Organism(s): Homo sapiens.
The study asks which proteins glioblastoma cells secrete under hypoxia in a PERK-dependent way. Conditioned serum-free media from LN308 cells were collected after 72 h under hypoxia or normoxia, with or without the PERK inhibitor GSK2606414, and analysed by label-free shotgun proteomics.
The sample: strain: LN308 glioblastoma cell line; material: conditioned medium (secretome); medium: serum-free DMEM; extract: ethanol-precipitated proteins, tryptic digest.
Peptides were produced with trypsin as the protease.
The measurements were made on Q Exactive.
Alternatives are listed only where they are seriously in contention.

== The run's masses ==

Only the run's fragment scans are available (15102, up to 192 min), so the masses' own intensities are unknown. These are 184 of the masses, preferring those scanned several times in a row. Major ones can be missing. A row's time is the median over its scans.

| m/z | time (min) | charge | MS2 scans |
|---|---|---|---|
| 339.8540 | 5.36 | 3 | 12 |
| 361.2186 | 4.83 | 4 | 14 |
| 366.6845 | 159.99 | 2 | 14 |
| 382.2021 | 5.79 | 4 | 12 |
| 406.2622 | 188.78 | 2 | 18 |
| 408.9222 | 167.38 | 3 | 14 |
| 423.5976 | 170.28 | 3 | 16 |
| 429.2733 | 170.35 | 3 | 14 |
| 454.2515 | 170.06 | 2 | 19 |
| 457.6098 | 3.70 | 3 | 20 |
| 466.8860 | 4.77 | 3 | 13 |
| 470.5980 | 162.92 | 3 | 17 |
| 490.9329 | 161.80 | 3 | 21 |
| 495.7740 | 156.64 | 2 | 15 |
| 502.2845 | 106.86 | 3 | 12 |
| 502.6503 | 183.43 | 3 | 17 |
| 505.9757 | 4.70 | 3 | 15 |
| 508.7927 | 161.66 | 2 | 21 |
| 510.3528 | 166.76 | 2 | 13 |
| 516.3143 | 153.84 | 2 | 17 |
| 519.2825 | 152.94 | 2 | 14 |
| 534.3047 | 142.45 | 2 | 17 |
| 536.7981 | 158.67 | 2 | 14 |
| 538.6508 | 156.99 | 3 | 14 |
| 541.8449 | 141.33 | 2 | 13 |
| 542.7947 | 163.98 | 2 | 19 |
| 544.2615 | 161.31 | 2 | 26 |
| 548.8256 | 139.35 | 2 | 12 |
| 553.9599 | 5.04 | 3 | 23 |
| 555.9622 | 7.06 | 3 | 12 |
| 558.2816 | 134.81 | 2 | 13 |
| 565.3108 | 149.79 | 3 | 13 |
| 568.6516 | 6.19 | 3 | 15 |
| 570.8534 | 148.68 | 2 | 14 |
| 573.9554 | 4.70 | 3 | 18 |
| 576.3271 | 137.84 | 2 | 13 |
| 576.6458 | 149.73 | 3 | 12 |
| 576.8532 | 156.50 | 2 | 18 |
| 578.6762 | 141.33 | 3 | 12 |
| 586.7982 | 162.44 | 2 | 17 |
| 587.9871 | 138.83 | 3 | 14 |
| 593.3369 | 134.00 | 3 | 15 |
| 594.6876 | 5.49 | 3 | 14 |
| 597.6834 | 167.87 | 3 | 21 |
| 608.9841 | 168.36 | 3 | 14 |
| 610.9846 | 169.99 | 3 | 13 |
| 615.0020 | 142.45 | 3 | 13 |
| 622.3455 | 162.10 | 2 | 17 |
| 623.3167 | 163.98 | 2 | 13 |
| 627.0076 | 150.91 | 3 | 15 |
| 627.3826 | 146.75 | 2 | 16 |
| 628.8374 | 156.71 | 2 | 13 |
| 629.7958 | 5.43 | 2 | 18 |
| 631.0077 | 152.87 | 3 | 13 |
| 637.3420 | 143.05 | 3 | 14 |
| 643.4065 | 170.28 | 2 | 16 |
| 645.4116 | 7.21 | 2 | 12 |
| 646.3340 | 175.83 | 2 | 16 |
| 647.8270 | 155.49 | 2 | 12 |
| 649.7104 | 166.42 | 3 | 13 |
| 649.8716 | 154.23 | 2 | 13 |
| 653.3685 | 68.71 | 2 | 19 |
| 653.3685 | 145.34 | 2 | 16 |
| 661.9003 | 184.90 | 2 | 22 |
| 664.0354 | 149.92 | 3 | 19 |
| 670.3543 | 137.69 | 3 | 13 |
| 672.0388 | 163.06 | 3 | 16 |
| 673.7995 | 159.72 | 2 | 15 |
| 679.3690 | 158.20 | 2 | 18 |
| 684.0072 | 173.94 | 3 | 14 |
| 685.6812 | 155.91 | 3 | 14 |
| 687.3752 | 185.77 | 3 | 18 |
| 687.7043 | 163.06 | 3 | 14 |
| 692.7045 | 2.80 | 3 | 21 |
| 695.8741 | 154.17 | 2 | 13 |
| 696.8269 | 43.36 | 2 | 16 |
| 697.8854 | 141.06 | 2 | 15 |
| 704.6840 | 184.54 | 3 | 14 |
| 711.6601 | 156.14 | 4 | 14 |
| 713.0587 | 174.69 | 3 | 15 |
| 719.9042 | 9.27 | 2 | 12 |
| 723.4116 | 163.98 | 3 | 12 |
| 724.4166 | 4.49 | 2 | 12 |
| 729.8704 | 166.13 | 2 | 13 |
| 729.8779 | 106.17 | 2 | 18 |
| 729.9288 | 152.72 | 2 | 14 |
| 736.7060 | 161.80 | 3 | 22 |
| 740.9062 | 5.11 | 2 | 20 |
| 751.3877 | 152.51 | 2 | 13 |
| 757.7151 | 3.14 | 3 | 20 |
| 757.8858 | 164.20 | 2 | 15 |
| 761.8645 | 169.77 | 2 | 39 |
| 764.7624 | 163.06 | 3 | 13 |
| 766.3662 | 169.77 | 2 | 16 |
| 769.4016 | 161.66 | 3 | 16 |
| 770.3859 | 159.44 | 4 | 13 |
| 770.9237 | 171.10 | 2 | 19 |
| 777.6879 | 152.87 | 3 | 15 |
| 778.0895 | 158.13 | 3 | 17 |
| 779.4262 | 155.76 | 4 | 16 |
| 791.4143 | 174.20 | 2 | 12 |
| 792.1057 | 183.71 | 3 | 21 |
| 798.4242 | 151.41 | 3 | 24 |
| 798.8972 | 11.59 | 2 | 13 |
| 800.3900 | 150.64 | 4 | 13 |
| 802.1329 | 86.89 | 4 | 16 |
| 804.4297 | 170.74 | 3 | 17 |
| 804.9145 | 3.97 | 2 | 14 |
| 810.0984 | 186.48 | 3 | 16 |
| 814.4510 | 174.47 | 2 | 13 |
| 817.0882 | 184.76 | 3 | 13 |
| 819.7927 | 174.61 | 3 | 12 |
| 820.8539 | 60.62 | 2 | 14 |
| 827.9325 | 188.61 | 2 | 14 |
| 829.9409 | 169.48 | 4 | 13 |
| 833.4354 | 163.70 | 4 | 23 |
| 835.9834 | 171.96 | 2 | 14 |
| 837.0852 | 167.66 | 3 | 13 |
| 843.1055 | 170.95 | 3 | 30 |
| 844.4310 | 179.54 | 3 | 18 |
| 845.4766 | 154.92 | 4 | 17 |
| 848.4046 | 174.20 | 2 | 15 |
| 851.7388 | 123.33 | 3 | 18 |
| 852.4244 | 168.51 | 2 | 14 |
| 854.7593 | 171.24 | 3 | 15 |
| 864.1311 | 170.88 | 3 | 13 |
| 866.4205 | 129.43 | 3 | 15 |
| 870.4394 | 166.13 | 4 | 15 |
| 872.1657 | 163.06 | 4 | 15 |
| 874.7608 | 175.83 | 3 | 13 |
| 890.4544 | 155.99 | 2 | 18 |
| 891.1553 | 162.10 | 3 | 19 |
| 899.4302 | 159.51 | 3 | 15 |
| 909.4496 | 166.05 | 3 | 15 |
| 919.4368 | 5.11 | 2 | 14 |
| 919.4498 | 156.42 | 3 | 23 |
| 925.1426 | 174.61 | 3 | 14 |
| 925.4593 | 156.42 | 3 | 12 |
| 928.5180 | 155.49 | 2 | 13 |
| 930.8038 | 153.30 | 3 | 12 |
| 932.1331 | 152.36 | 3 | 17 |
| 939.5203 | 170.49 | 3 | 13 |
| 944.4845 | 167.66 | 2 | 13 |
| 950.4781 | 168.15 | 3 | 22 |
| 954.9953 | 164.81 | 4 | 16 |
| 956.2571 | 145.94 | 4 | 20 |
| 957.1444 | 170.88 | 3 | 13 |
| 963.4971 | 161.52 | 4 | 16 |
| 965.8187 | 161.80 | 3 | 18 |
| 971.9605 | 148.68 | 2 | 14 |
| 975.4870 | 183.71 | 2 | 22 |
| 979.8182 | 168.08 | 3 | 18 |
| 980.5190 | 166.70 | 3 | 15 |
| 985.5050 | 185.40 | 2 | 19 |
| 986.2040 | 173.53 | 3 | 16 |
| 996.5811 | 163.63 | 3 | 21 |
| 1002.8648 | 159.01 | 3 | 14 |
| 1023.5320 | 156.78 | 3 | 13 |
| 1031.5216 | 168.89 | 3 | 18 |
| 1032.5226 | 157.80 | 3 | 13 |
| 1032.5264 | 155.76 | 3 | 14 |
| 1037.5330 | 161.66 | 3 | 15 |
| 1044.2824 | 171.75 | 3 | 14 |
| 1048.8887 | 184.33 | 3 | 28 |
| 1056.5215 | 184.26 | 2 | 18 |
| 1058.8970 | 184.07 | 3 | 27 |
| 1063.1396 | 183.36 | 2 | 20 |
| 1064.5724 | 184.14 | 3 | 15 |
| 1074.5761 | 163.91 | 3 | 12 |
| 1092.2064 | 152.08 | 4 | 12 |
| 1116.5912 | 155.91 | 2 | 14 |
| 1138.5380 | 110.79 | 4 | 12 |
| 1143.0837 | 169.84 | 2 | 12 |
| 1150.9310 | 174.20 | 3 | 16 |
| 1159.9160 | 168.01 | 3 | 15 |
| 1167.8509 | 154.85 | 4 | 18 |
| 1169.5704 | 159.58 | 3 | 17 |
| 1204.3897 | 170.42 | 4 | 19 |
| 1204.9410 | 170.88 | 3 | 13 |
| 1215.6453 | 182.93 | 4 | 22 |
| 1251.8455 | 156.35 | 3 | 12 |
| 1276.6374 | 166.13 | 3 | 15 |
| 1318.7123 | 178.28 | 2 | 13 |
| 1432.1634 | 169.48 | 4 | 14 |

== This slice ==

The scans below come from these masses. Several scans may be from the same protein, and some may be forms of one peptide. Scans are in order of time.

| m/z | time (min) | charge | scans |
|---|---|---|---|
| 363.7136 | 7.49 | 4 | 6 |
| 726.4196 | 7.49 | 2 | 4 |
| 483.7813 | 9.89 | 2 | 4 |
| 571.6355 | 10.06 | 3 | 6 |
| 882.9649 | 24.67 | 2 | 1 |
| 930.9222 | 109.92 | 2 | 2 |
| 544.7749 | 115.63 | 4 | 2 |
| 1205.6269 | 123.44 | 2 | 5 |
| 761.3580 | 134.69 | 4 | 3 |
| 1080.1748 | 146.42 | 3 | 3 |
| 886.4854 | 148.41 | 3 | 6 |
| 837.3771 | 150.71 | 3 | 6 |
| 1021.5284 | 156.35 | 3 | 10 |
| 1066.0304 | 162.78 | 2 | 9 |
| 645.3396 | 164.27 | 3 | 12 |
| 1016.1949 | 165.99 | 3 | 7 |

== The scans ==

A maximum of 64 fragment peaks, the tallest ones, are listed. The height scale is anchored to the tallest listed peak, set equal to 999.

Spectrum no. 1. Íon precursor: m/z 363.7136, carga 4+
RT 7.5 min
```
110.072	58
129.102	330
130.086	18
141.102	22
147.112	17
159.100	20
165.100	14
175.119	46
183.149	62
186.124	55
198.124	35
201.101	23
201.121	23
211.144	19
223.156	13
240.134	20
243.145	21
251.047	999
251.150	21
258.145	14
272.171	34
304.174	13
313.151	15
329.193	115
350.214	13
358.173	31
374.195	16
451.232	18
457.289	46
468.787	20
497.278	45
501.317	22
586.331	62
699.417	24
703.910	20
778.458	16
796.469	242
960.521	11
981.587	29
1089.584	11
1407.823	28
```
Best match: [Carbamidomethyl]-GKDIGKPIEKGPR
How sure: likely
Protein: Endothelial differentiation-related factor 1 (EDF1, O60869), if the peptide is right
Ion assignments: 165.100 = y(3)^2+, 175.119 = y(1), 243.145 = b(2), 272.171 = y(2), 329.193 = y(3), 350.214 = y(6)^2+, 358.173 = b(3), 457.289 = y(4), 586.331 = y(5), 699.417 = y(6), 778.458 = y(7)-H2O, 796.469 = y(7), 981.587 = y(9)

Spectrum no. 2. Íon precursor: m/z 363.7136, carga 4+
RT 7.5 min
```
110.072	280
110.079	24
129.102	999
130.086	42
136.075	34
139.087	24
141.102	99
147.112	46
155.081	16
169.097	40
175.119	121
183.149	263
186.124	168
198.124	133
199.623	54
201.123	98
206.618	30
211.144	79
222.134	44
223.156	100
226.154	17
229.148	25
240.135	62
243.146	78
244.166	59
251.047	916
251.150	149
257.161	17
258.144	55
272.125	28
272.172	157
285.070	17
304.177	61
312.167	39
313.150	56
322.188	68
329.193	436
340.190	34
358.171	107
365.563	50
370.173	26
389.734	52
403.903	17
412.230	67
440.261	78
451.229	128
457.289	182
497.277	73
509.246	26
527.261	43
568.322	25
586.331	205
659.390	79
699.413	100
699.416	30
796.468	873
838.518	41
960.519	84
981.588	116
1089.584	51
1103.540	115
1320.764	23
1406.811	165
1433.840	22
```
Best match: [Carbamidomethyl]-GKDIGKPIEKGPR
How sure: likely
Close rivals: GK[Carbamidomethyl]DIGKPIEKGPR (unlikely)
The fragments leave the site open.
Protein: Endothelial differentiation-related factor 1 (EDF1, O60869), if the peptide is right
Ion assignments (top candidate): 175.119 = y(1), 229.148 = y(4)^2+, 243.146 = b(2), 272.172 = y(2), 312.167 = y(3)-NH3, 329.193 = y(3), 340.190 = int(PIE), 358.171 = b(3), 365.563 = y(10)^3+, 389.734 = y(7)-H2O^2+, 403.903 = y(11)^3+, 440.261 = y(4)-NH3, 457.289 = y(4), 568.322 = y(5)-H2O, 586.331 = y(5), 699.416 = y(6), 796.468 = y(7), 981.588 = y(9), 1320.764 = y(12)-NH3

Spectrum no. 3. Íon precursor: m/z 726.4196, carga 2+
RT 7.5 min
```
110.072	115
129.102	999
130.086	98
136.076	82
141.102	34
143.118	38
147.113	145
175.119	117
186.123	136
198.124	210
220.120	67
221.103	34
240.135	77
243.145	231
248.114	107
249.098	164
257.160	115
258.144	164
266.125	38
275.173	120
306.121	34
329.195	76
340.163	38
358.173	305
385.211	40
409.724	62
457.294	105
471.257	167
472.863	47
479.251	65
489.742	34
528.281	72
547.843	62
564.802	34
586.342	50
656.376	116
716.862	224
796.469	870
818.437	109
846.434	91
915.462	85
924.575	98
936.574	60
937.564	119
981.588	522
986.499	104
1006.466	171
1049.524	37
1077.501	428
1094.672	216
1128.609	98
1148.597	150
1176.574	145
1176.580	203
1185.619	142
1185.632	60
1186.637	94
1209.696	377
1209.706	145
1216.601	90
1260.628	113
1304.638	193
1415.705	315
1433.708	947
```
Best match: [Carbamidomethyl]-GKDIGKPIEKGPR
How sure: possible
Close rivals: GK[Carbamidomethyl]DIGKPIEKGPR (unlikely)
The fragments leave the site open.
Protein: Endothelial differentiation-related factor 1 (EDF1, O60869), if the peptide is right
Ion assignments (top candidate): 175.119 = y(1), 243.145 = b(2), 329.195 = y(3), 340.163 = b(3)-H2O, 358.173 = b(3), 457.294 = y(4), 471.257 = b(4), 528.281 = b(5), 547.843 = y(10)^2+, 586.342 = y(5), 656.376 = b(6), 796.469 = y(7), 924.575 = y(8), 981.588 = y(9), 1094.672 = y(10), 1209.696 = y(11)

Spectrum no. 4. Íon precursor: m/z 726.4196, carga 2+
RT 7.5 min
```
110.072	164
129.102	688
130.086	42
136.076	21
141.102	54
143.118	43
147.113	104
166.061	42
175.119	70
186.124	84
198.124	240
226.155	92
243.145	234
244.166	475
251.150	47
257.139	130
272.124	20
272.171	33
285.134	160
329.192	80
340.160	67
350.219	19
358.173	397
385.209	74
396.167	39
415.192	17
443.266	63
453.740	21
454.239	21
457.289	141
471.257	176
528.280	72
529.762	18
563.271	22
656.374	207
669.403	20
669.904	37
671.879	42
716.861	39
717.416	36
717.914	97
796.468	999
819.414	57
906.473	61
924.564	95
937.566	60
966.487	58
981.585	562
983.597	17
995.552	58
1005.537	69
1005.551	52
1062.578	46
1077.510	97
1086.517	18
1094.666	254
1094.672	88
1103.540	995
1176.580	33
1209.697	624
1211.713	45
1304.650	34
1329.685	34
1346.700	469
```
Best match: [Carbamidomethyl]-GKDIGKPIEKGPR
How sure: likely
Close rivals: GK[Carbamidomethyl]DIGKPIEKGPR (unlikely)
The fragments leave the site open.
Protein: Endothelial differentiation-related factor 1 (EDF1, O60869)
Ion assignments (top candidate): 175.119 = y(1), 186.124 = int(GK), 226.155 = int(KP), 243.145 = b(2), 272.171 = y(2), 329.192 = y(3), 340.160 = b(3)-H2O, 358.173 = b(3), 457.289 = y(4), 471.257 = b(4), 528.280 = b(5), 656.374 = b(6), 669.403 = y(12)^2+, 717.416 = p-H2O^2+, 717.914 = p-NH3^2+, 796.468 = y(7), 924.564 = y(8), 981.585 = y(9), 995.552 = b(9), 1094.666 = y(10), 1209.697 = y(11)

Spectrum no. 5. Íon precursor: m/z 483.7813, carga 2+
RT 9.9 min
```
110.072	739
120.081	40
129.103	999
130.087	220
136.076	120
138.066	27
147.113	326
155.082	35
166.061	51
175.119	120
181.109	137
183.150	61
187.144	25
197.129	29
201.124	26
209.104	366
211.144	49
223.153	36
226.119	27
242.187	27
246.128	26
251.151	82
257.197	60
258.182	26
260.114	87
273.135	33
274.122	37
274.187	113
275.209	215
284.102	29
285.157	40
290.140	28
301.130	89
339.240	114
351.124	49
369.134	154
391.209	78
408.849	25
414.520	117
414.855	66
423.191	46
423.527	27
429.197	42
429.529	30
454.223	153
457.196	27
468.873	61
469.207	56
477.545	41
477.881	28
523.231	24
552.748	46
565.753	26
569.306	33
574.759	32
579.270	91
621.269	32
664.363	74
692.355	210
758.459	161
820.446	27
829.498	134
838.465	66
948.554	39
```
Best match: HAC[Carbamidomethyl]IPIKK
How sure: confident
Protein: Elongation factor 2 (EEF2, P13639)
Ion assignments: 110.072 = immonium H, 129.103 = y(1)-H2O, 130.087 = y(1)-NH3, 147.113 = y(1), 181.109 = a(2), 183.150 = int(IP-CO), 209.104 = b(2), 211.144 = int(IP), 242.187 = int(IK), 246.128 = int(C[Carbamidomethyl]I-CO), 257.197 = y(2)-H2O, 258.182 = y(2)-NH3, 274.122 = int(C[Carbamidomethyl]I), 275.209 = y(2), 290.140 = b(5)^2+, 339.240 = int(PIK), 351.124 = b(3)-H2O, 369.134 = b(3), 579.270 = b(5), 664.363 = a(6), 692.355 = b(6), 758.459 = y(6), 820.446 = b(7), 829.498 = y(7)

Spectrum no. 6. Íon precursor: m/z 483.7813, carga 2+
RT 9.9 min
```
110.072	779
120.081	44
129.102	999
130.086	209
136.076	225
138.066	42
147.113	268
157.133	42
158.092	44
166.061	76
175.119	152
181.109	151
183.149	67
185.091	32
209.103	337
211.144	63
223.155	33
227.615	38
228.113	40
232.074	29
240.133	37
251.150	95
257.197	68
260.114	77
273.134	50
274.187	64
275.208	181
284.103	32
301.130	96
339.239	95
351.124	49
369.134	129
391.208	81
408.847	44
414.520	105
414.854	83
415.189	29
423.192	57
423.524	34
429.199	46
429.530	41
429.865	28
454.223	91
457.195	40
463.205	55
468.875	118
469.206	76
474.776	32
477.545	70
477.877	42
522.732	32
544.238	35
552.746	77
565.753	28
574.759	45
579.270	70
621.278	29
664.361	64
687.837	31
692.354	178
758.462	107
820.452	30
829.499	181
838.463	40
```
Same precursor as scan 5 and at about the same time. Recurring here: that scan's b(3), b(5), b(6), b(7), y(1), y(2), y(6) and y(7).
Best match: HAC[Carbamidomethyl]IPIKK
How sure: confident
Protein: Elongation factor 2 (EEF2, P13639)
Ion assignments: 110.072 = immonium H, 129.102 = y(1)-H2O, 130.086 = y(1)-NH3, 147.113 = y(1), 181.109 = a(2), 183.149 = int(IP-CO), 209.103 = b(2), 211.144 = int(IP), 232.074 = int(AC[Carbamidomethyl]), 257.197 = y(2)-H2O, 275.208 = y(2), 339.239 = int(PIK), 351.124 = b(3)-H2O, 369.134 = b(3), 474.776 = p-H2O^2+, 579.270 = b(5), 664.361 = a(6), 692.354 = b(6), 758.462 = y(6), 820.452 = b(7), 829.499 = y(7)

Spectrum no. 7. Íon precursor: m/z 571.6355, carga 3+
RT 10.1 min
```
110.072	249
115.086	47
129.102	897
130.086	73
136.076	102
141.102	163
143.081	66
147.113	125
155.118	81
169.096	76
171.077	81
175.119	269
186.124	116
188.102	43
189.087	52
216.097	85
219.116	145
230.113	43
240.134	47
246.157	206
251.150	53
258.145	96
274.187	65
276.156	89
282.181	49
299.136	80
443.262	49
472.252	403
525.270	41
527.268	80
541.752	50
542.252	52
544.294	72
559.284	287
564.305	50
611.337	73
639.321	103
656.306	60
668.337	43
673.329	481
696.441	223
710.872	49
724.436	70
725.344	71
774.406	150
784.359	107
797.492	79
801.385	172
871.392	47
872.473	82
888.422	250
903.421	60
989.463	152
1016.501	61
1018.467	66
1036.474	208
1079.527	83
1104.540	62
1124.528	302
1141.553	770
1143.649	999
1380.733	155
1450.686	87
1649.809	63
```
Best match: [Carbamidomethyl]-KKEPAITSQNSPEAR
How sure: possible
Close rivals: KK[Carbamidomethyl]EPAITSQNSPEAR (unlikely); K[Carbamidomethyl]KEPAITSQNSPEAR (unlikely)
The fragments leave the site open.
Protein: Transcription elongation factor A protein 1 (TCEA1, P23193), if the peptide is right
Ion assignments (top candidate): 175.119 = y(1), 186.124 = b(1), 188.102 = y(3)^2+, 246.157 = y(2), 282.181 = int(PAI), 299.136 = int(NSP), 443.262 = b(3), 472.252 = y(4), 542.252 = y(5)-NH3, 559.284 = y(5), 656.306 = y(6)-NH3, 673.329 = y(6), 696.441 = a(6), 724.436 = b(6), 784.359 = y(7)-NH3, 801.385 = y(7), 871.392 = y(8)-NH3, 888.422 = y(8), 989.463 = y(9)

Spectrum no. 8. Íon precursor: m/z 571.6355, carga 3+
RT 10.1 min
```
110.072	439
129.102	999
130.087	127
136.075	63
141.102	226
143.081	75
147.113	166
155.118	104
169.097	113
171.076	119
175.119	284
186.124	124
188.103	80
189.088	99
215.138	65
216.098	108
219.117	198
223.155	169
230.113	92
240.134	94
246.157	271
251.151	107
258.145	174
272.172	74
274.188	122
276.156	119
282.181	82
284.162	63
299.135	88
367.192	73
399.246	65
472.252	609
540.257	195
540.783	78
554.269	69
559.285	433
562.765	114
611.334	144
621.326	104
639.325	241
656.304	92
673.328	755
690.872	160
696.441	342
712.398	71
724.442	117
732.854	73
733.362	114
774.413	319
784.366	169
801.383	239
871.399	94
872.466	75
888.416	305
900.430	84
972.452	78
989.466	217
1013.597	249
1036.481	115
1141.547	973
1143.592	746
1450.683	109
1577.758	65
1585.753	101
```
Best match: [Carbamidomethyl]-KKEPAITSQNSPEAR
How sure: possible
Close rivals: K[Carbamidomethyl]KEPAITSQNSPEAR (unlikely); KK[Carbamidomethyl]EPAITSQNSPEAR (unlikely)
The fragments leave the site open.
Protein: Transcription elongation factor A protein 1 (TCEA1, P23193), if the peptide is right
Ion assignments (top candidate): 175.119 = y(1), 186.124 = b(1), 188.103 = y(3)^2+, 246.157 = y(2), 282.181 = int(PAI), 299.135 = int(NSP), 472.252 = y(4), 559.285 = y(5), 621.326 = b(11)^2+, 656.304 = y(6)-NH3, 673.328 = y(6), 696.441 = a(6), 724.442 = b(6), 784.366 = y(7)-NH3, 801.383 = y(7), 871.399 = y(8)-NH3, 888.416 = y(8), 989.466 = y(9)

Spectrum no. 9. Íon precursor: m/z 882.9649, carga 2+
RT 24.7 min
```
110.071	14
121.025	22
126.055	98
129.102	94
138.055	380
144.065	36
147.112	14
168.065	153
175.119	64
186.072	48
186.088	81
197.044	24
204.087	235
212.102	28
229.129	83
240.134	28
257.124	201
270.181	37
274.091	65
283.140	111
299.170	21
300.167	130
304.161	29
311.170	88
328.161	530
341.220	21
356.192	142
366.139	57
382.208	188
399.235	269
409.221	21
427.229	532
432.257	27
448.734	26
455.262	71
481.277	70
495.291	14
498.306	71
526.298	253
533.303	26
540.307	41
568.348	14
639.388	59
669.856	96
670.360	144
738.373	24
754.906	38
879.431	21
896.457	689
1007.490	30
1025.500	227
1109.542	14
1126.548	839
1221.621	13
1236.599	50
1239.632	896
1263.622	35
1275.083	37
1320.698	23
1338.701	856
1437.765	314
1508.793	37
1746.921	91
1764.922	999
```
Best match: AGGAAVVITEPEHTKER
How sure: confident
Protein: Protein RCC2 (RCC2, Q9P258)
Ion assignments: 110.071 = immonium H, 175.119 = y(1), 186.088 = b(3), 229.129 = a(4), 257.124 = b(4), 270.181 = int(AVV), 299.170 = int(GAAV), 300.167 = a(5), 304.161 = y(2), 328.161 = b(5), 341.220 = int(AAVV), 399.235 = a(6), 409.221 = b(6)-H2O, 427.229 = b(6), 432.257 = y(3), 498.306 = a(7), 526.298 = b(7), 533.303 = y(4), 639.388 = b(8), 669.856 = y(11)^2+, 670.360 = y(5), 754.906 = y(13)^2+, 879.431 = y(7)-NH3, 896.457 = y(7), 1007.490 = y(8)-H2O, 1025.500 = y(8), 1126.548 = y(9), 1221.621 = y(10)-H2O, 1239.632 = y(10), 1320.698 = y(11)-H2O, 1338.701 = y(11), 1437.765 = y(12), 1508.793 = y(13), 1764.922 = p

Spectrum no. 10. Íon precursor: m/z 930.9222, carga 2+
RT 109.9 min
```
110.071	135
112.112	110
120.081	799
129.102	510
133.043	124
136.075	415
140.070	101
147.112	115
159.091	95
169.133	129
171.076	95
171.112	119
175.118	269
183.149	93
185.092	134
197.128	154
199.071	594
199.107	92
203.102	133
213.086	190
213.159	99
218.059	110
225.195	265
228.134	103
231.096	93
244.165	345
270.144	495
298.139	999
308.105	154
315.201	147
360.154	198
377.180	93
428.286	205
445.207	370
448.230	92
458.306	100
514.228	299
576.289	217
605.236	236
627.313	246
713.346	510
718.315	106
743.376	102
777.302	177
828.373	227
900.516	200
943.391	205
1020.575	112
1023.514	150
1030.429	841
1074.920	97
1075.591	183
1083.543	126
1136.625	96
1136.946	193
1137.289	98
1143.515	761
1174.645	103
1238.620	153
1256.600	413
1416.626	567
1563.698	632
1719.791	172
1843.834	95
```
Best match: [Delta:H(2)C(2)]-DGVFC[Carbamidomethyl]LLSDDHGASWR
How sure: probable
Protein: Sialidase-1 (NEU1, Q99519)
Ion assignments: 110.071 = immonium H, 120.081 = immonium F, 133.043 = immonium C(cam), 159.091 = immonium W, 171.076 = a(2), 175.118 = y(1), 199.071 = b(2), 270.144 = a(3), 298.139 = b(3), 308.105 = int(FC[Carbamidomethyl]), 445.207 = b(4), 448.230 = y(3), 576.289 = y(5), 605.236 = b(5), 713.346 = y(6), 718.315 = b(6), 828.373 = y(7), 943.391 = y(8), 1030.429 = y(9), 1143.515 = y(10), 1256.600 = y(11), 1416.626 = y(12), 1563.698 = y(13), 1719.791 = y(15)

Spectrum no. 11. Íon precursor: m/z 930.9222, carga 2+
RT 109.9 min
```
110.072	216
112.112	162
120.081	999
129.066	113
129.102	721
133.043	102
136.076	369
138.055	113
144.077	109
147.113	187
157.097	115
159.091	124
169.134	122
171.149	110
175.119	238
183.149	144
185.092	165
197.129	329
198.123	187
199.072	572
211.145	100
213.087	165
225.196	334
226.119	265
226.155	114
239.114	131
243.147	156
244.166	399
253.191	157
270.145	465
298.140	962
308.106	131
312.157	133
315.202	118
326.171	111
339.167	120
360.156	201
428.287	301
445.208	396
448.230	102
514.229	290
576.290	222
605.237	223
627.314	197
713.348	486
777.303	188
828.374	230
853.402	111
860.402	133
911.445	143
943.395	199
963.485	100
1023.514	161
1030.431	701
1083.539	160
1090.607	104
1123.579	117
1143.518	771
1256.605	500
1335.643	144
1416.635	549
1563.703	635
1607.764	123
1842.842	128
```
The same precursor as scan 10 and at about the same time. Shared peaks include that scan's y(6), y(7), y(8), y(9), y(10), y(11), y(12) and y(13).
Best match: [Delta:H(2)C(2)]-DGVFC[Carbamidomethyl]LLSDDHGASWR
How sure: probable
Protein: Sialidase-1 (NEU1, Q99519)
Ion assignments: 110.072 = immonium H, 120.081 = immonium F, 129.066 = int(GA), 129.102 = int(GV-CO), 133.043 = immonium C(cam), 157.097 = int(GV), 159.091 = immonium W, 175.119 = y(1), 199.072 = b(2), 270.145 = a(3), 298.140 = b(3), 308.106 = int(FC[Carbamidomethyl]), 445.208 = b(4), 448.230 = y(3), 576.290 = y(5), 605.237 = b(5), 713.348 = y(6), 828.374 = y(7), 860.402 = y(15)^2+, 943.395 = y(8), 1030.431 = y(9), 1143.518 = y(10), 1256.605 = y(11), 1416.635 = y(12), 1563.703 = y(13)

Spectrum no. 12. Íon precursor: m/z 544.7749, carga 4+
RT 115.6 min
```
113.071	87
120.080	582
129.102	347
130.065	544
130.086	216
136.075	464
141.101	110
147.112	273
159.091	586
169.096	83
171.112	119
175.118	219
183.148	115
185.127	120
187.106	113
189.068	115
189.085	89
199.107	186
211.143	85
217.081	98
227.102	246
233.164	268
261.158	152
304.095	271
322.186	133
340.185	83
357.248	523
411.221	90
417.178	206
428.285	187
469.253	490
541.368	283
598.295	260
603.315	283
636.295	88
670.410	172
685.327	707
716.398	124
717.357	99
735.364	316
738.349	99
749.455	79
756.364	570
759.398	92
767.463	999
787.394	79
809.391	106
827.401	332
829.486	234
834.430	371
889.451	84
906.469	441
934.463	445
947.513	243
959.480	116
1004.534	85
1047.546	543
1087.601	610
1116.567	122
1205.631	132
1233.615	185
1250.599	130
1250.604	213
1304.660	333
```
Best match: AGYTDKVVIGMDVAASEFFR
How sure: confident
Protein: Alpha-enolase (ENO1, P06733)
Ion assignments: 120.080 = immonium F, 136.075 = immonium Y, 175.118 = y(1), 304.095 = int(GMD), 322.186 = y(2), 417.178 = int(IGMD), 469.253 = y(3), 598.295 = y(4), 636.295 = b(6), 685.327 = y(5), 717.357 = b(7)-H2O, 735.364 = b(7), 738.349 = y(6)-H2O, 756.364 = y(6), 809.391 = y(7)-H2O, 827.401 = y(7), 834.430 = b(8), 934.463 = y(17)-NH3^2+, 947.513 = b(9), 1004.534 = b(10), 1250.604 = b(12)

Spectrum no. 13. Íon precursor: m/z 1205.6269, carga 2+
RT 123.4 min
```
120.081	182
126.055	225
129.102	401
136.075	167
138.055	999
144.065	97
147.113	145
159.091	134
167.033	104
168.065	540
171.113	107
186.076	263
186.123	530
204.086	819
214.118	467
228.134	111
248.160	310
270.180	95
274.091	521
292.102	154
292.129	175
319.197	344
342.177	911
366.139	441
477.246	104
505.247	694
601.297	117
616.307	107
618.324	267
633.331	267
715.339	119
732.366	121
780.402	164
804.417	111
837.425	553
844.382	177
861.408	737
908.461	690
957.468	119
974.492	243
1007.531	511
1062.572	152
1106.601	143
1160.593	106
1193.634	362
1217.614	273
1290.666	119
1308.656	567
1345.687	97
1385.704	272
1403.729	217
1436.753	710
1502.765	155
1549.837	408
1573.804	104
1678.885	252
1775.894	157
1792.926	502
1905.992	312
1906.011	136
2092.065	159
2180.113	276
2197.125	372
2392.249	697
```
Best match: [Carbamidomethyl]-GVQYLNEIKDSVVAGFQWATK
How sure: possible
Protein: Elongation factor 2 (EEF2, P13639), if the peptide is right
Ion assignments: 120.081 = immonium F, 129.102 = y(1)-H2O, 136.075 = immonium Y, 147.113 = y(1), 159.091 = immonium W, 171.113 = int(VA), 186.123 = a(2), 214.118 = b(2), 228.134 = int(VQ), 248.160 = y(2), 270.180 = int(VVA), 292.129 = int(QY), 319.197 = y(3), 342.177 = b(3), 601.297 = b(5)-NH3, 616.307 = y(5)-NH3, 618.324 = b(5), 633.331 = y(5), 715.339 = b(6)-NH3, 732.366 = b(6), 780.402 = y(6), 837.425 = y(7), 844.382 = b(7)-NH3, 861.408 = b(7), 908.461 = y(8), 957.468 = b(8)-NH3, 974.492 = b(8), 1007.531 = y(9), 1106.601 = y(10), 1193.634 = y(11), 1217.614 = b(10), 1308.656 = y(12), 1385.704 = b(12)-H2O, 1436.753 = y(13), 1549.837 = y(14), 1678.885 = y(15), 1775.894 = y(16)-NH3, 1792.926 = y(16), 1906.011 = y(17), 2092.065 = b(18), 2180.113 = y(19)-NH3, 2197.125 = y(19)

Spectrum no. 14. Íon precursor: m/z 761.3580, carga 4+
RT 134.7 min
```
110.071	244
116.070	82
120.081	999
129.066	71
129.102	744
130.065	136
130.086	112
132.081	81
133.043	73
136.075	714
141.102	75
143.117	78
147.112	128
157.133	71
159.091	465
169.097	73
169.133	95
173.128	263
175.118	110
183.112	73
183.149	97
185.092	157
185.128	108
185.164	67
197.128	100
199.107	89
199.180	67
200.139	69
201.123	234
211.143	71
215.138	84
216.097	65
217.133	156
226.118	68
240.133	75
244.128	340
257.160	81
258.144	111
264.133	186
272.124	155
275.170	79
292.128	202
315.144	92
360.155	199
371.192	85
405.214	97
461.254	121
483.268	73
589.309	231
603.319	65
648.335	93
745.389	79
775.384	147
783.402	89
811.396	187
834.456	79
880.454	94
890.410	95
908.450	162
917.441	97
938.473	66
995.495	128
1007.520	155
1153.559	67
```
Best match: [Carbamidomethyl]-SFIKDYPVVSIEDPFDQDDWGAWQK
How sure: likely
Protein: Alpha-enolase (ENO1, P06733), if the peptide is right
Ion assignments: 120.081 = immonium F, 129.066 = int(GA), 129.102 = y(1)-H2O, 130.086 = y(1)-NH3, 136.075 = immonium Y, 147.112 = y(1), 159.091 = immonium W, 169.133 = int(PV-CO), 173.128 = int(SI-CO), 183.112 = int(SI-H2O), 197.128 = int(PV), 201.123 = int(SI), 244.128 = int(KD), 257.160 = y(2)-H2O, 258.144 = y(2)-NH3, 264.133 = a(2), 275.170 = y(2), 292.128 = b(2), 315.144 = int(WQ), 360.155 = int(DPF), 405.214 = b(3), 461.254 = y(3), 589.309 = y(5), 648.335 = b(5), 775.384 = y(6), 783.402 = a(6), 811.396 = b(6), 880.454 = a(7), 890.410 = y(7), 908.450 = b(7), 1007.520 = b(8)

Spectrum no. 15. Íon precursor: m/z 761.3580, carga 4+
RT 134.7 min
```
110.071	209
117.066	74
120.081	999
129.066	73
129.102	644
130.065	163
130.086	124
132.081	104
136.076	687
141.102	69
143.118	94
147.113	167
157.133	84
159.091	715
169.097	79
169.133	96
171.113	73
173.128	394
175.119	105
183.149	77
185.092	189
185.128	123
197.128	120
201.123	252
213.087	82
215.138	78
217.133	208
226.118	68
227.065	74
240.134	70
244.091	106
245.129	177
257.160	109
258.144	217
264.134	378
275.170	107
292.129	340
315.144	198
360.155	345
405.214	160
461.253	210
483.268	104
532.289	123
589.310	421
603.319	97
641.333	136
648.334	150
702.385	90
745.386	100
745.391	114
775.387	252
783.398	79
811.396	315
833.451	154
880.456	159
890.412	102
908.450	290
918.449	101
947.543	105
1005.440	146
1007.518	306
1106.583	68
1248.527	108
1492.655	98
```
Best match: [Carbamidomethyl]-SFIKDYPVVSIEDPFDQDDWGAWQK
How sure: likely
Protein: Alpha-enolase (ENO1, P06733), if the peptide is right
Ion assignments: 117.066 = a(1), 120.081 = immonium F, 129.066 = int(GA), 129.102 = y(1)-H2O, 130.086 = y(1)-NH3, 136.076 = immonium Y, 147.113 = y(1), 159.091 = immonium W, 169.133 = int(PV-CO), 173.128 = int(SI-CO), 185.092 = int(DP-CO), 197.128 = int(PV), 201.123 = int(SI), 213.087 = int(DP), 217.133 = int(PF-CO), 244.091 = int(DQ), 245.129 = int(PF), 257.160 = y(2)-H2O, 258.144 = y(2)-NH3, 264.134 = a(2), 275.170 = y(2), 292.129 = b(2), 315.144 = int(WQ), 360.155 = int(DPF), 405.214 = b(3), 461.253 = y(3), 532.289 = y(4), 589.310 = y(5), 648.334 = b(5), 775.387 = y(6), 783.398 = a(6), 811.396 = b(6), 880.456 = a(7), 890.412 = y(7), 908.450 = b(7), 1005.440 = y(8), 1007.518 = b(8), 1106.583 = b(9), 1248.527 = y(10), 1492.655 = y(12)

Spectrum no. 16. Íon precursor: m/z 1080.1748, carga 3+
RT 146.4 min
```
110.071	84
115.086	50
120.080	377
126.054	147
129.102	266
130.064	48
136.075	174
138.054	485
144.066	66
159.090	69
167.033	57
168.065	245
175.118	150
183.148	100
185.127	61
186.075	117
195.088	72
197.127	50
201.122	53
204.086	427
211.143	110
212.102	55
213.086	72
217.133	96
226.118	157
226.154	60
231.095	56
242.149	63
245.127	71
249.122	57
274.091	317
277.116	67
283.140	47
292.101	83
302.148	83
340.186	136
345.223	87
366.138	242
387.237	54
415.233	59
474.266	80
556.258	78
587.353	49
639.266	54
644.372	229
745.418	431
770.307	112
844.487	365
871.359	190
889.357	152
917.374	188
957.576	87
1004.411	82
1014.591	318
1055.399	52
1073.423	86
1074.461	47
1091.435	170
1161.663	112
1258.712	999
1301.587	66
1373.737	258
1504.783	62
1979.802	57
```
Best match: GHLESDMFSSPLETDSMDPFGLVTGLEAVR via the M+1 peak
How sure: confident
Protein: Fibroblast growth factor 19 (FGF19, O95750)
Ion assignments: 110.071 = immonium H, 120.080 = immonium F, 175.118 = y(1), 183.148 = int(PL-CO), 195.088 = b(2), 201.122 = int(VT), 211.143 = int(PL), 213.086 = int(DP), 217.133 = int(PF-CO), 231.095 = int(ET), 245.127 = int(PF), 302.148 = int(PFG), 340.186 = int(PLE), 345.223 = y(3), 415.233 = int(PFGL), 474.266 = y(4), 556.258 = int(PLETD), 587.353 = y(5), 639.266 = b(6), 644.372 = y(6), 745.418 = y(7), 770.307 = b(7), 844.487 = y(8), 917.374 = b(8), 957.576 = y(9), 1004.411 = b(9), 1014.591 = y(10), 1073.423 = b(10)-H2O, 1091.435 = b(10), 1161.663 = y(11), 1258.712 = y(12), 1301.587 = b(12), 1373.737 = y(13), 1504.783 = y(14), 1979.802 = b(18)

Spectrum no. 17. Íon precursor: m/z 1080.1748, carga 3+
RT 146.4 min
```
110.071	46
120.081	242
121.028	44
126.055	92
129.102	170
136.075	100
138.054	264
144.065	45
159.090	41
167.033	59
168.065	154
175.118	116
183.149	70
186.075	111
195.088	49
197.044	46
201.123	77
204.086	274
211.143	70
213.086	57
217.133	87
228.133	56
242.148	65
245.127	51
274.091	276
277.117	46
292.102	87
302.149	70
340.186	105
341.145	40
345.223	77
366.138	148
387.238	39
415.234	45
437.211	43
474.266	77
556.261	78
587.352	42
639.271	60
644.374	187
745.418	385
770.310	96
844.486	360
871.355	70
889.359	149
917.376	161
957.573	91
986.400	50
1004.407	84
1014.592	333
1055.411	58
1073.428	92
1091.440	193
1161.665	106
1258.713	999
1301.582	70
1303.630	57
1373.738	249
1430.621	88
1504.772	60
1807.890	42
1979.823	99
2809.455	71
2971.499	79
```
Best match: GHLESDMFSSPLETDSMDPFGLVTGLEAVR via the M+1 peak
How sure: confident
Protein: Fibroblast growth factor 19 (FGF19, O95750)
Ion assignments: 110.071 = immonium H, 120.081 = immonium F, 175.118 = y(1), 183.149 = int(PL-CO), 195.088 = b(2), 201.123 = int(VT), 211.143 = int(PL), 213.086 = int(DP), 217.133 = int(PF-CO), 245.127 = int(PF), 302.149 = int(PFG), 340.186 = int(PLE), 345.223 = y(3), 415.234 = int(PFGL), 437.211 = b(4), 474.266 = y(4), 556.261 = int(PLETD), 587.352 = y(5), 639.271 = b(6), 644.374 = y(6), 745.418 = y(7), 770.310 = b(7), 844.486 = y(8), 917.376 = b(8), 957.573 = y(9), 986.400 = b(9)-H2O, 1004.407 = b(9), 1014.592 = y(10), 1073.428 = b(10)-H2O, 1091.440 = b(10), 1161.665 = y(11), 1258.713 = y(12), 1301.582 = b(12), 1373.738 = y(13), 1430.621 = b(13), 1504.772 = y(14), 1807.890 = y(17), 1979.823 = b(18)

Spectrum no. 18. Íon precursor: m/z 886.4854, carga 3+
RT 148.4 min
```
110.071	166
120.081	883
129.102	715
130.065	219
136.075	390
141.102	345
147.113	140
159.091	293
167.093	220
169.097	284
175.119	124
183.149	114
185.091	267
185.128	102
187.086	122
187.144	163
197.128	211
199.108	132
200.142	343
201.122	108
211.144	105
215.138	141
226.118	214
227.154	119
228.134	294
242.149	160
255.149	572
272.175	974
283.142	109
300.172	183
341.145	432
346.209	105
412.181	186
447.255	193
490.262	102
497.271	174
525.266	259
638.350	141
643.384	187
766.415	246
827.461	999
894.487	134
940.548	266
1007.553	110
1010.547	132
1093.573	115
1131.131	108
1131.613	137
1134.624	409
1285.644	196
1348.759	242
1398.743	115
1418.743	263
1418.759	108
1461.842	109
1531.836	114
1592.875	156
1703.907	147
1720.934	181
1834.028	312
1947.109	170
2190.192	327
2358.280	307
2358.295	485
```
Best match: WLPAGDALLQMITIH[Carbamidomethyl]LPSPVTAQK
How sure: probable
Protein: Elongation factor 2 (EEF2, P13639)
Ion assignments: 110.071 = immonium H, 129.102 = y(1)-H2O, 147.113 = y(1), 159.091 = immonium W, 226.118 = int(PAG), 272.175 = a(2), 300.172 = b(2), 341.145 = int(PAGD), 346.209 = y(3), 412.181 = int(PAGDA), 447.255 = y(4), 497.271 = int(PVTAQ), 525.266 = int(PAGDAL), 643.384 = y(6), 827.461 = y(8), 940.548 = y(9), 1131.131 = y(21)^2+, 1134.624 = y(10), 1348.759 = y(12), 1461.842 = y(13), 1592.875 = y(14), 1703.907 = y(15)-NH3, 1720.934 = y(15), 1834.028 = y(16), 1947.109 = y(17), 2190.192 = y(20), 2358.280 = y(22)

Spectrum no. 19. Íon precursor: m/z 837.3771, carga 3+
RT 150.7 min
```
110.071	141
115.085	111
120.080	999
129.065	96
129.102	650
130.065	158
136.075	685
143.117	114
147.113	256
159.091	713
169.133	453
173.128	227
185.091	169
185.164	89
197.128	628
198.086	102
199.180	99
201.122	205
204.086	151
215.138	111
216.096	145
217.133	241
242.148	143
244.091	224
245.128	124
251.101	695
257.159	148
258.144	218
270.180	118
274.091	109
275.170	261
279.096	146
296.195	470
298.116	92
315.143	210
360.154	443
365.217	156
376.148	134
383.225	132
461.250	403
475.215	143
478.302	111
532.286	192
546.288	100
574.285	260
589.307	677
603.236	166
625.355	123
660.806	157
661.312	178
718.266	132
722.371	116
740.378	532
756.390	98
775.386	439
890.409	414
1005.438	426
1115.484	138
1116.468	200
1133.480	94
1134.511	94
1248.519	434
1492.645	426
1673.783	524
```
Best match: DYPVVSIEDPFDQDDWGAWQK
How sure: confident
Protein: Alpha-enolase (ENO1, P06733)
Ion assignments: 120.080 = immonium F, 129.065 = int(GA), 129.102 = y(1)-H2O, 136.075 = immonium Y, 147.113 = y(1), 159.091 = immonium W, 169.133 = int(PV-CO), 173.128 = int(SI-CO), 197.128 = int(PV), 201.122 = int(SI), 216.096 = int(DQ-CO), 217.133 = int(PF-CO), 244.091 = int(DQ), 245.128 = int(PF), 251.101 = a(2), 257.159 = y(2)-H2O, 258.144 = y(2)-NH3, 275.170 = y(2), 279.096 = b(2), 296.195 = int(PVV), 315.143 = int(WQ), 360.154 = int(DPF), 376.148 = b(3), 383.225 = int(PVVS), 461.250 = y(3), 475.215 = b(4), 532.286 = y(4), 546.288 = a(5), 574.285 = b(5), 589.307 = y(5), 603.236 = int(PFDQD), 625.355 = int(PVVSIE), 661.312 = b(6), 718.266 = int(PFDQDD), 756.390 = b(7)-H2O, 775.386 = y(6), 890.409 = y(7), 1005.438 = y(8), 1115.484 = y(9)-H2O, 1116.468 = y(9)-NH3, 1248.519 = y(10), 1492.645 = y(12)

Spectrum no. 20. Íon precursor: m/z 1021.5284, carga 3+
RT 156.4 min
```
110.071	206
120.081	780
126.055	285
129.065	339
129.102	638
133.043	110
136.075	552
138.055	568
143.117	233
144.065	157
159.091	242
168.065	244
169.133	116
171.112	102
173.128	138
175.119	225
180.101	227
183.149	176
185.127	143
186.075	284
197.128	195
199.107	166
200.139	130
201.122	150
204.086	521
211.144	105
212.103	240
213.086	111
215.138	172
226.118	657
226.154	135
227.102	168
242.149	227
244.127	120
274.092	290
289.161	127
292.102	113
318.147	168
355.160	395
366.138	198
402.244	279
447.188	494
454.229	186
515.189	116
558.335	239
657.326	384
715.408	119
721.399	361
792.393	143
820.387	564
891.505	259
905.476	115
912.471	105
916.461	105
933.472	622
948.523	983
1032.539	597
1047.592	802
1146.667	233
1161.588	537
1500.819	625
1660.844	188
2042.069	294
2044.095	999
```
Best match: [Carbamidomethyl]-LM[Oxidation]EPIYLVEIQC[Carbamidomethyl]PEQVVGGIYGVLNR
How sure: probable
Protein: Elongation factor 2 (EEF2, P13639)
Ion assignments: 133.043 = immonium C(cam), 136.075 = immonium Y, 143.117 = a(1), 171.112 = b(1), 175.119 = y(1), 183.149 = int(PI-CO), 199.107 = int(EP-CO), 211.144 = int(PI), 227.102 = int(EP), 242.149 = int(IQ), 289.161 = y(2), 318.147 = b(2), 355.160 = int(PEQ), 402.244 = y(3), 447.188 = b(3), 454.229 = int(PEQV), 515.189 = int(QC[Carbamidomethyl]PE), 558.335 = y(5), 657.326 = b(5), 721.399 = y(6), 792.393 = a(6), 820.387 = b(6), 891.505 = y(8), 905.476 = a(7), 933.472 = b(7), 948.523 = y(9), 1032.539 = b(8), 1047.592 = y(10), 1146.667 = y(11), 1161.588 = b(9), 1500.819 = y(14), 1660.844 = y(15)

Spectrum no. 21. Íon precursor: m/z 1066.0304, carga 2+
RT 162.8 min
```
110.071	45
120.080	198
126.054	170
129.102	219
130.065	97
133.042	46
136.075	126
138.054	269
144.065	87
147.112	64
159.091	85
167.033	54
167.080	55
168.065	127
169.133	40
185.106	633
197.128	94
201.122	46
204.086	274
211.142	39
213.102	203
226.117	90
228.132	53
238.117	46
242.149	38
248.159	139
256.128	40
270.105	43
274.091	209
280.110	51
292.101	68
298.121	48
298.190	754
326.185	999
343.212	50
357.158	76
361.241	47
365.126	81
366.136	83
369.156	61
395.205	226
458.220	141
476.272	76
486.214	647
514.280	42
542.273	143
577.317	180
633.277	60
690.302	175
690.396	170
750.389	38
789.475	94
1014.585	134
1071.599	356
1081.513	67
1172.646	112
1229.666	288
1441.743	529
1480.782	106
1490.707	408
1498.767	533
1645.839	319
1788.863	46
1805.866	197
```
Best match: [Delta:H(2)C(2)]-IWC[Carbamidomethyl]FGPDGTGPNILTDITK
How sure: likely
Protein: Elongation factor 2 (EEF2, P13639), if the peptide is right
Ion assignments: 120.080 = immonium F, 129.102 = y(1)-H2O, 133.042 = immonium C(cam), 147.112 = y(1), 159.091 = immonium W, 228.132 = int(NI), 238.117 = int(TGP-H2O), 248.159 = y(2), 256.128 = int(TGP), 270.105 = int(GPD), 298.190 = a(2), 326.185 = b(2), 361.241 = y(3), 365.126 = int(C[Carbamidomethyl]FG), 458.220 = a(3), 476.272 = y(4), 486.214 = b(3), 577.317 = y(5), 633.277 = b(4), 690.302 = b(5), 690.396 = y(6), 1014.585 = y(9), 1071.599 = y(10), 1172.646 = y(11), 1229.666 = y(12), 1441.743 = y(14), 1498.767 = y(15), 1645.839 = y(16), 1805.866 = y(17)

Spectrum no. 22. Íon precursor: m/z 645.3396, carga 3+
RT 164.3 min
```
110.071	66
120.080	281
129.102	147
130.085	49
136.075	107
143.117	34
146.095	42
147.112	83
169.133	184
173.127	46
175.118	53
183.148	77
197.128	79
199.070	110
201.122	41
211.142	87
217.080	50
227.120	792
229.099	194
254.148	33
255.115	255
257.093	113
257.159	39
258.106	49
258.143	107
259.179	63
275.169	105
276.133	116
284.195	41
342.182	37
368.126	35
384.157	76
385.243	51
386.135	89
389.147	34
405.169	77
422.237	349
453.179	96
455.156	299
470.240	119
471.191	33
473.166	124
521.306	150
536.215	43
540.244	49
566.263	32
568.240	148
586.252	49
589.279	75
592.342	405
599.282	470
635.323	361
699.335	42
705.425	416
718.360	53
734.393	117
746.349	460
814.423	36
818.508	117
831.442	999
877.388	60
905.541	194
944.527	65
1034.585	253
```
Best match: [Delta:H(2)C(2)]-LAMQEFMILPVGAANFR
How sure: probable
Protein: Alpha-enolase (ENO1, P06733)
Ion assignments: 120.080 = immonium F, 175.118 = y(1), 183.148 = a(2), 211.142 = b(2), 254.148 = int(PVG), 342.182 = b(3), 389.147 = int(MQE), 470.240 = b(4), 536.215 = int(MQEF), 599.282 = b(5), 635.323 = y(6), 718.360 = a(6), 734.393 = y(7), 746.349 = b(6), 814.423 = y(8)-NH3, 831.442 = y(8), 877.388 = b(7), 944.527 = y(9)

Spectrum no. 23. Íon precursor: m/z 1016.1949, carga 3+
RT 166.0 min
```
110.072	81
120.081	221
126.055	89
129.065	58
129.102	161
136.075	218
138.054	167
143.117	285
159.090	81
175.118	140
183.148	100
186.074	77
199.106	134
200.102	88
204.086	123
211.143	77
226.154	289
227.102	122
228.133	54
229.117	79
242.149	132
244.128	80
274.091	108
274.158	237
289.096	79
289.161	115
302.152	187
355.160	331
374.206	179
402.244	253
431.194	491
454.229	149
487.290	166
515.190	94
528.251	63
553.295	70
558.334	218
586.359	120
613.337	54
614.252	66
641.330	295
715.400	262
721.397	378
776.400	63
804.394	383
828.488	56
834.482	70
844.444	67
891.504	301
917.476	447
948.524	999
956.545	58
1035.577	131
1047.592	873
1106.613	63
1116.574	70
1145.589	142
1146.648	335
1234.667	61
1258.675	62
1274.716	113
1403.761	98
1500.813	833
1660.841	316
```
Compared with scan 20, the neutral mass is about 16.00 Da lighter. The peaks in common include scan 20's y(3), y(5), y(6), y(8), y(9), y(10), y(14) and y(15). Shifted by that mass: that scan's b(2) to 302.152, b(3) to 431.194, b(5) to 641.330, b(6) to 804.394, b(7) to 917.476.
Best match: [Carbamidomethyl]-LMEPIYLVEIQC[Carbamidomethyl]PEQVVGGIYGVLNR
How sure: likely
Protein: Elongation factor 2 (EEF2, P13639), if the peptide is right
Ion assignments: 136.075 = immonium Y, 143.117 = a(1), 175.118 = y(1), 183.148 = int(PI-CO), 199.106 = int(EP-CO), 211.143 = int(PI), 227.102 = int(EP), 228.133 = int(QV), 229.117 = int(VE), 242.149 = int(IQ), 274.158 = a(2), 289.096 = int(QC[Carbamidomethyl]), 289.161 = y(2), 302.152 = b(2), 355.160 = int(PEQ), 374.206 = int(PIY), 402.244 = y(3), 431.194 = b(3), 454.229 = int(PEQV), 487.290 = int(PIYL), 515.190 = int(QC[Carbamidomethyl]PE), 528.251 = b(4), 553.295 = int(PEQVV), 558.334 = y(5), 586.359 = int(PIYLV), 613.337 = a(5), 641.330 = b(5), 715.400 = int(PIYLVE), 721.397 = y(6), 776.400 = a(6), 804.394 = b(6), 834.482 = y(7), 891.504 = y(8), 917.476 = b(7), 948.524 = y(9), 1047.592 = y(10), 1145.589 = b(9), 1258.675 = b(10), 1274.716 = y(12), 1403.761 = y(13), 1500.813 = y(14), 1660.841 = y(15)

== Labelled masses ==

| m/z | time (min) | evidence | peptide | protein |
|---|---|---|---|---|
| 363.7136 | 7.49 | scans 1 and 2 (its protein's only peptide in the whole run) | [Carbamidomethyl]-GKDIGKPIEKGPR (uncertain) | EDF1, if the peptide is right (rests on one peptide) |
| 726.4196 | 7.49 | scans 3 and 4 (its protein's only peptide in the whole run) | [Carbamidomethyl]-GKDIGKPIEKGPR (site uncertain) | EDF1 (rests on one peptide) |
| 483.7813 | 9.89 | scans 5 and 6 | HAC[Carbamidomethyl]IPIKK | EEF2 |
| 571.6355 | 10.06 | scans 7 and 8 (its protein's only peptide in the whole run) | [Carbamidomethyl]-KKEPAITSQNSPEAR (uncertain) | TCEA1, if the peptide is right (rests on one peptide) |
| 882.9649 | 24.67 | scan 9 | AGGAAVVITEPEHTKER | RCC2 |
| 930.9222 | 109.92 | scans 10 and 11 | [Delta:H(2)C(2)]-DGVFC[Carbamidomethyl]LLSDDHGASWR | NEU1 |
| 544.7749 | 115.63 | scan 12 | AGYTDKVVIGMDVAASEFFR | ENO1 |
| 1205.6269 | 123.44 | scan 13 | [Carbamidomethyl]-GVQYLNEIKDSVVAGFQWATK (uncertain) | EEF2, if the peptide is right |
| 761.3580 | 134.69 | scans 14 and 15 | [Carbamidomethyl]-SFIKDYPVVSIEDPFDQDDWGAWQK (uncertain) | ENO1, if the peptide is right |
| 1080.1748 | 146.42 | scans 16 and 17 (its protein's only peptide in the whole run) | GHLESDMFSSPLETDSMDPFGLVTGLEAVR via the M+1 peak | FGF19 (rests on one peptide) |
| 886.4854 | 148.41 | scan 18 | WLPAGDALLQMITIH[Carbamidomethyl]LPSPVTAQK | EEF2 |
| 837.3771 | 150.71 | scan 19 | DYPVVSIEDPFDQDDWGAWQK | ENO1 |
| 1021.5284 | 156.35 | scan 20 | [Carbamidomethyl]-LM[Oxidation]EPIYLVEIQC[Carbamidomethyl]PEQVVGGIYGVLNR | EEF2 |
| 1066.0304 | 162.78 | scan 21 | [Delta:H(2)C(2)]-IWC[Carbamidomethyl]FGPDGTGPNILTDITK (uncertain) | EEF2, if the peptide is right |
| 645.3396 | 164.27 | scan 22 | [Delta:H(2)C(2)]-LAMQEFMILPVGAANFR | ENO1 |
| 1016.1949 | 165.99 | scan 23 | [Carbamidomethyl]-LMEPIYLVEIQC[Carbamidomethyl]PEQVVGGIYGVLNR (uncertain) | EEF2, if the peptide is right |

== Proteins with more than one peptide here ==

- Scans 5, 6, 18 and 20: 3 peptides of Elongation factor 2 (EEF2, P13639). These scans cover residues 343-366, 565-572 and 740-765 of its 858 residues. Scans 13, 21 and 23 may belong here too.
- Scans 12, 19 and 22: 3 peptides of Alpha-enolase (ENO1, P06733). These scans cover residues 163-179, 234-253 and 286-306 of its 434 residues. Scans 14 and 15 may belong here too.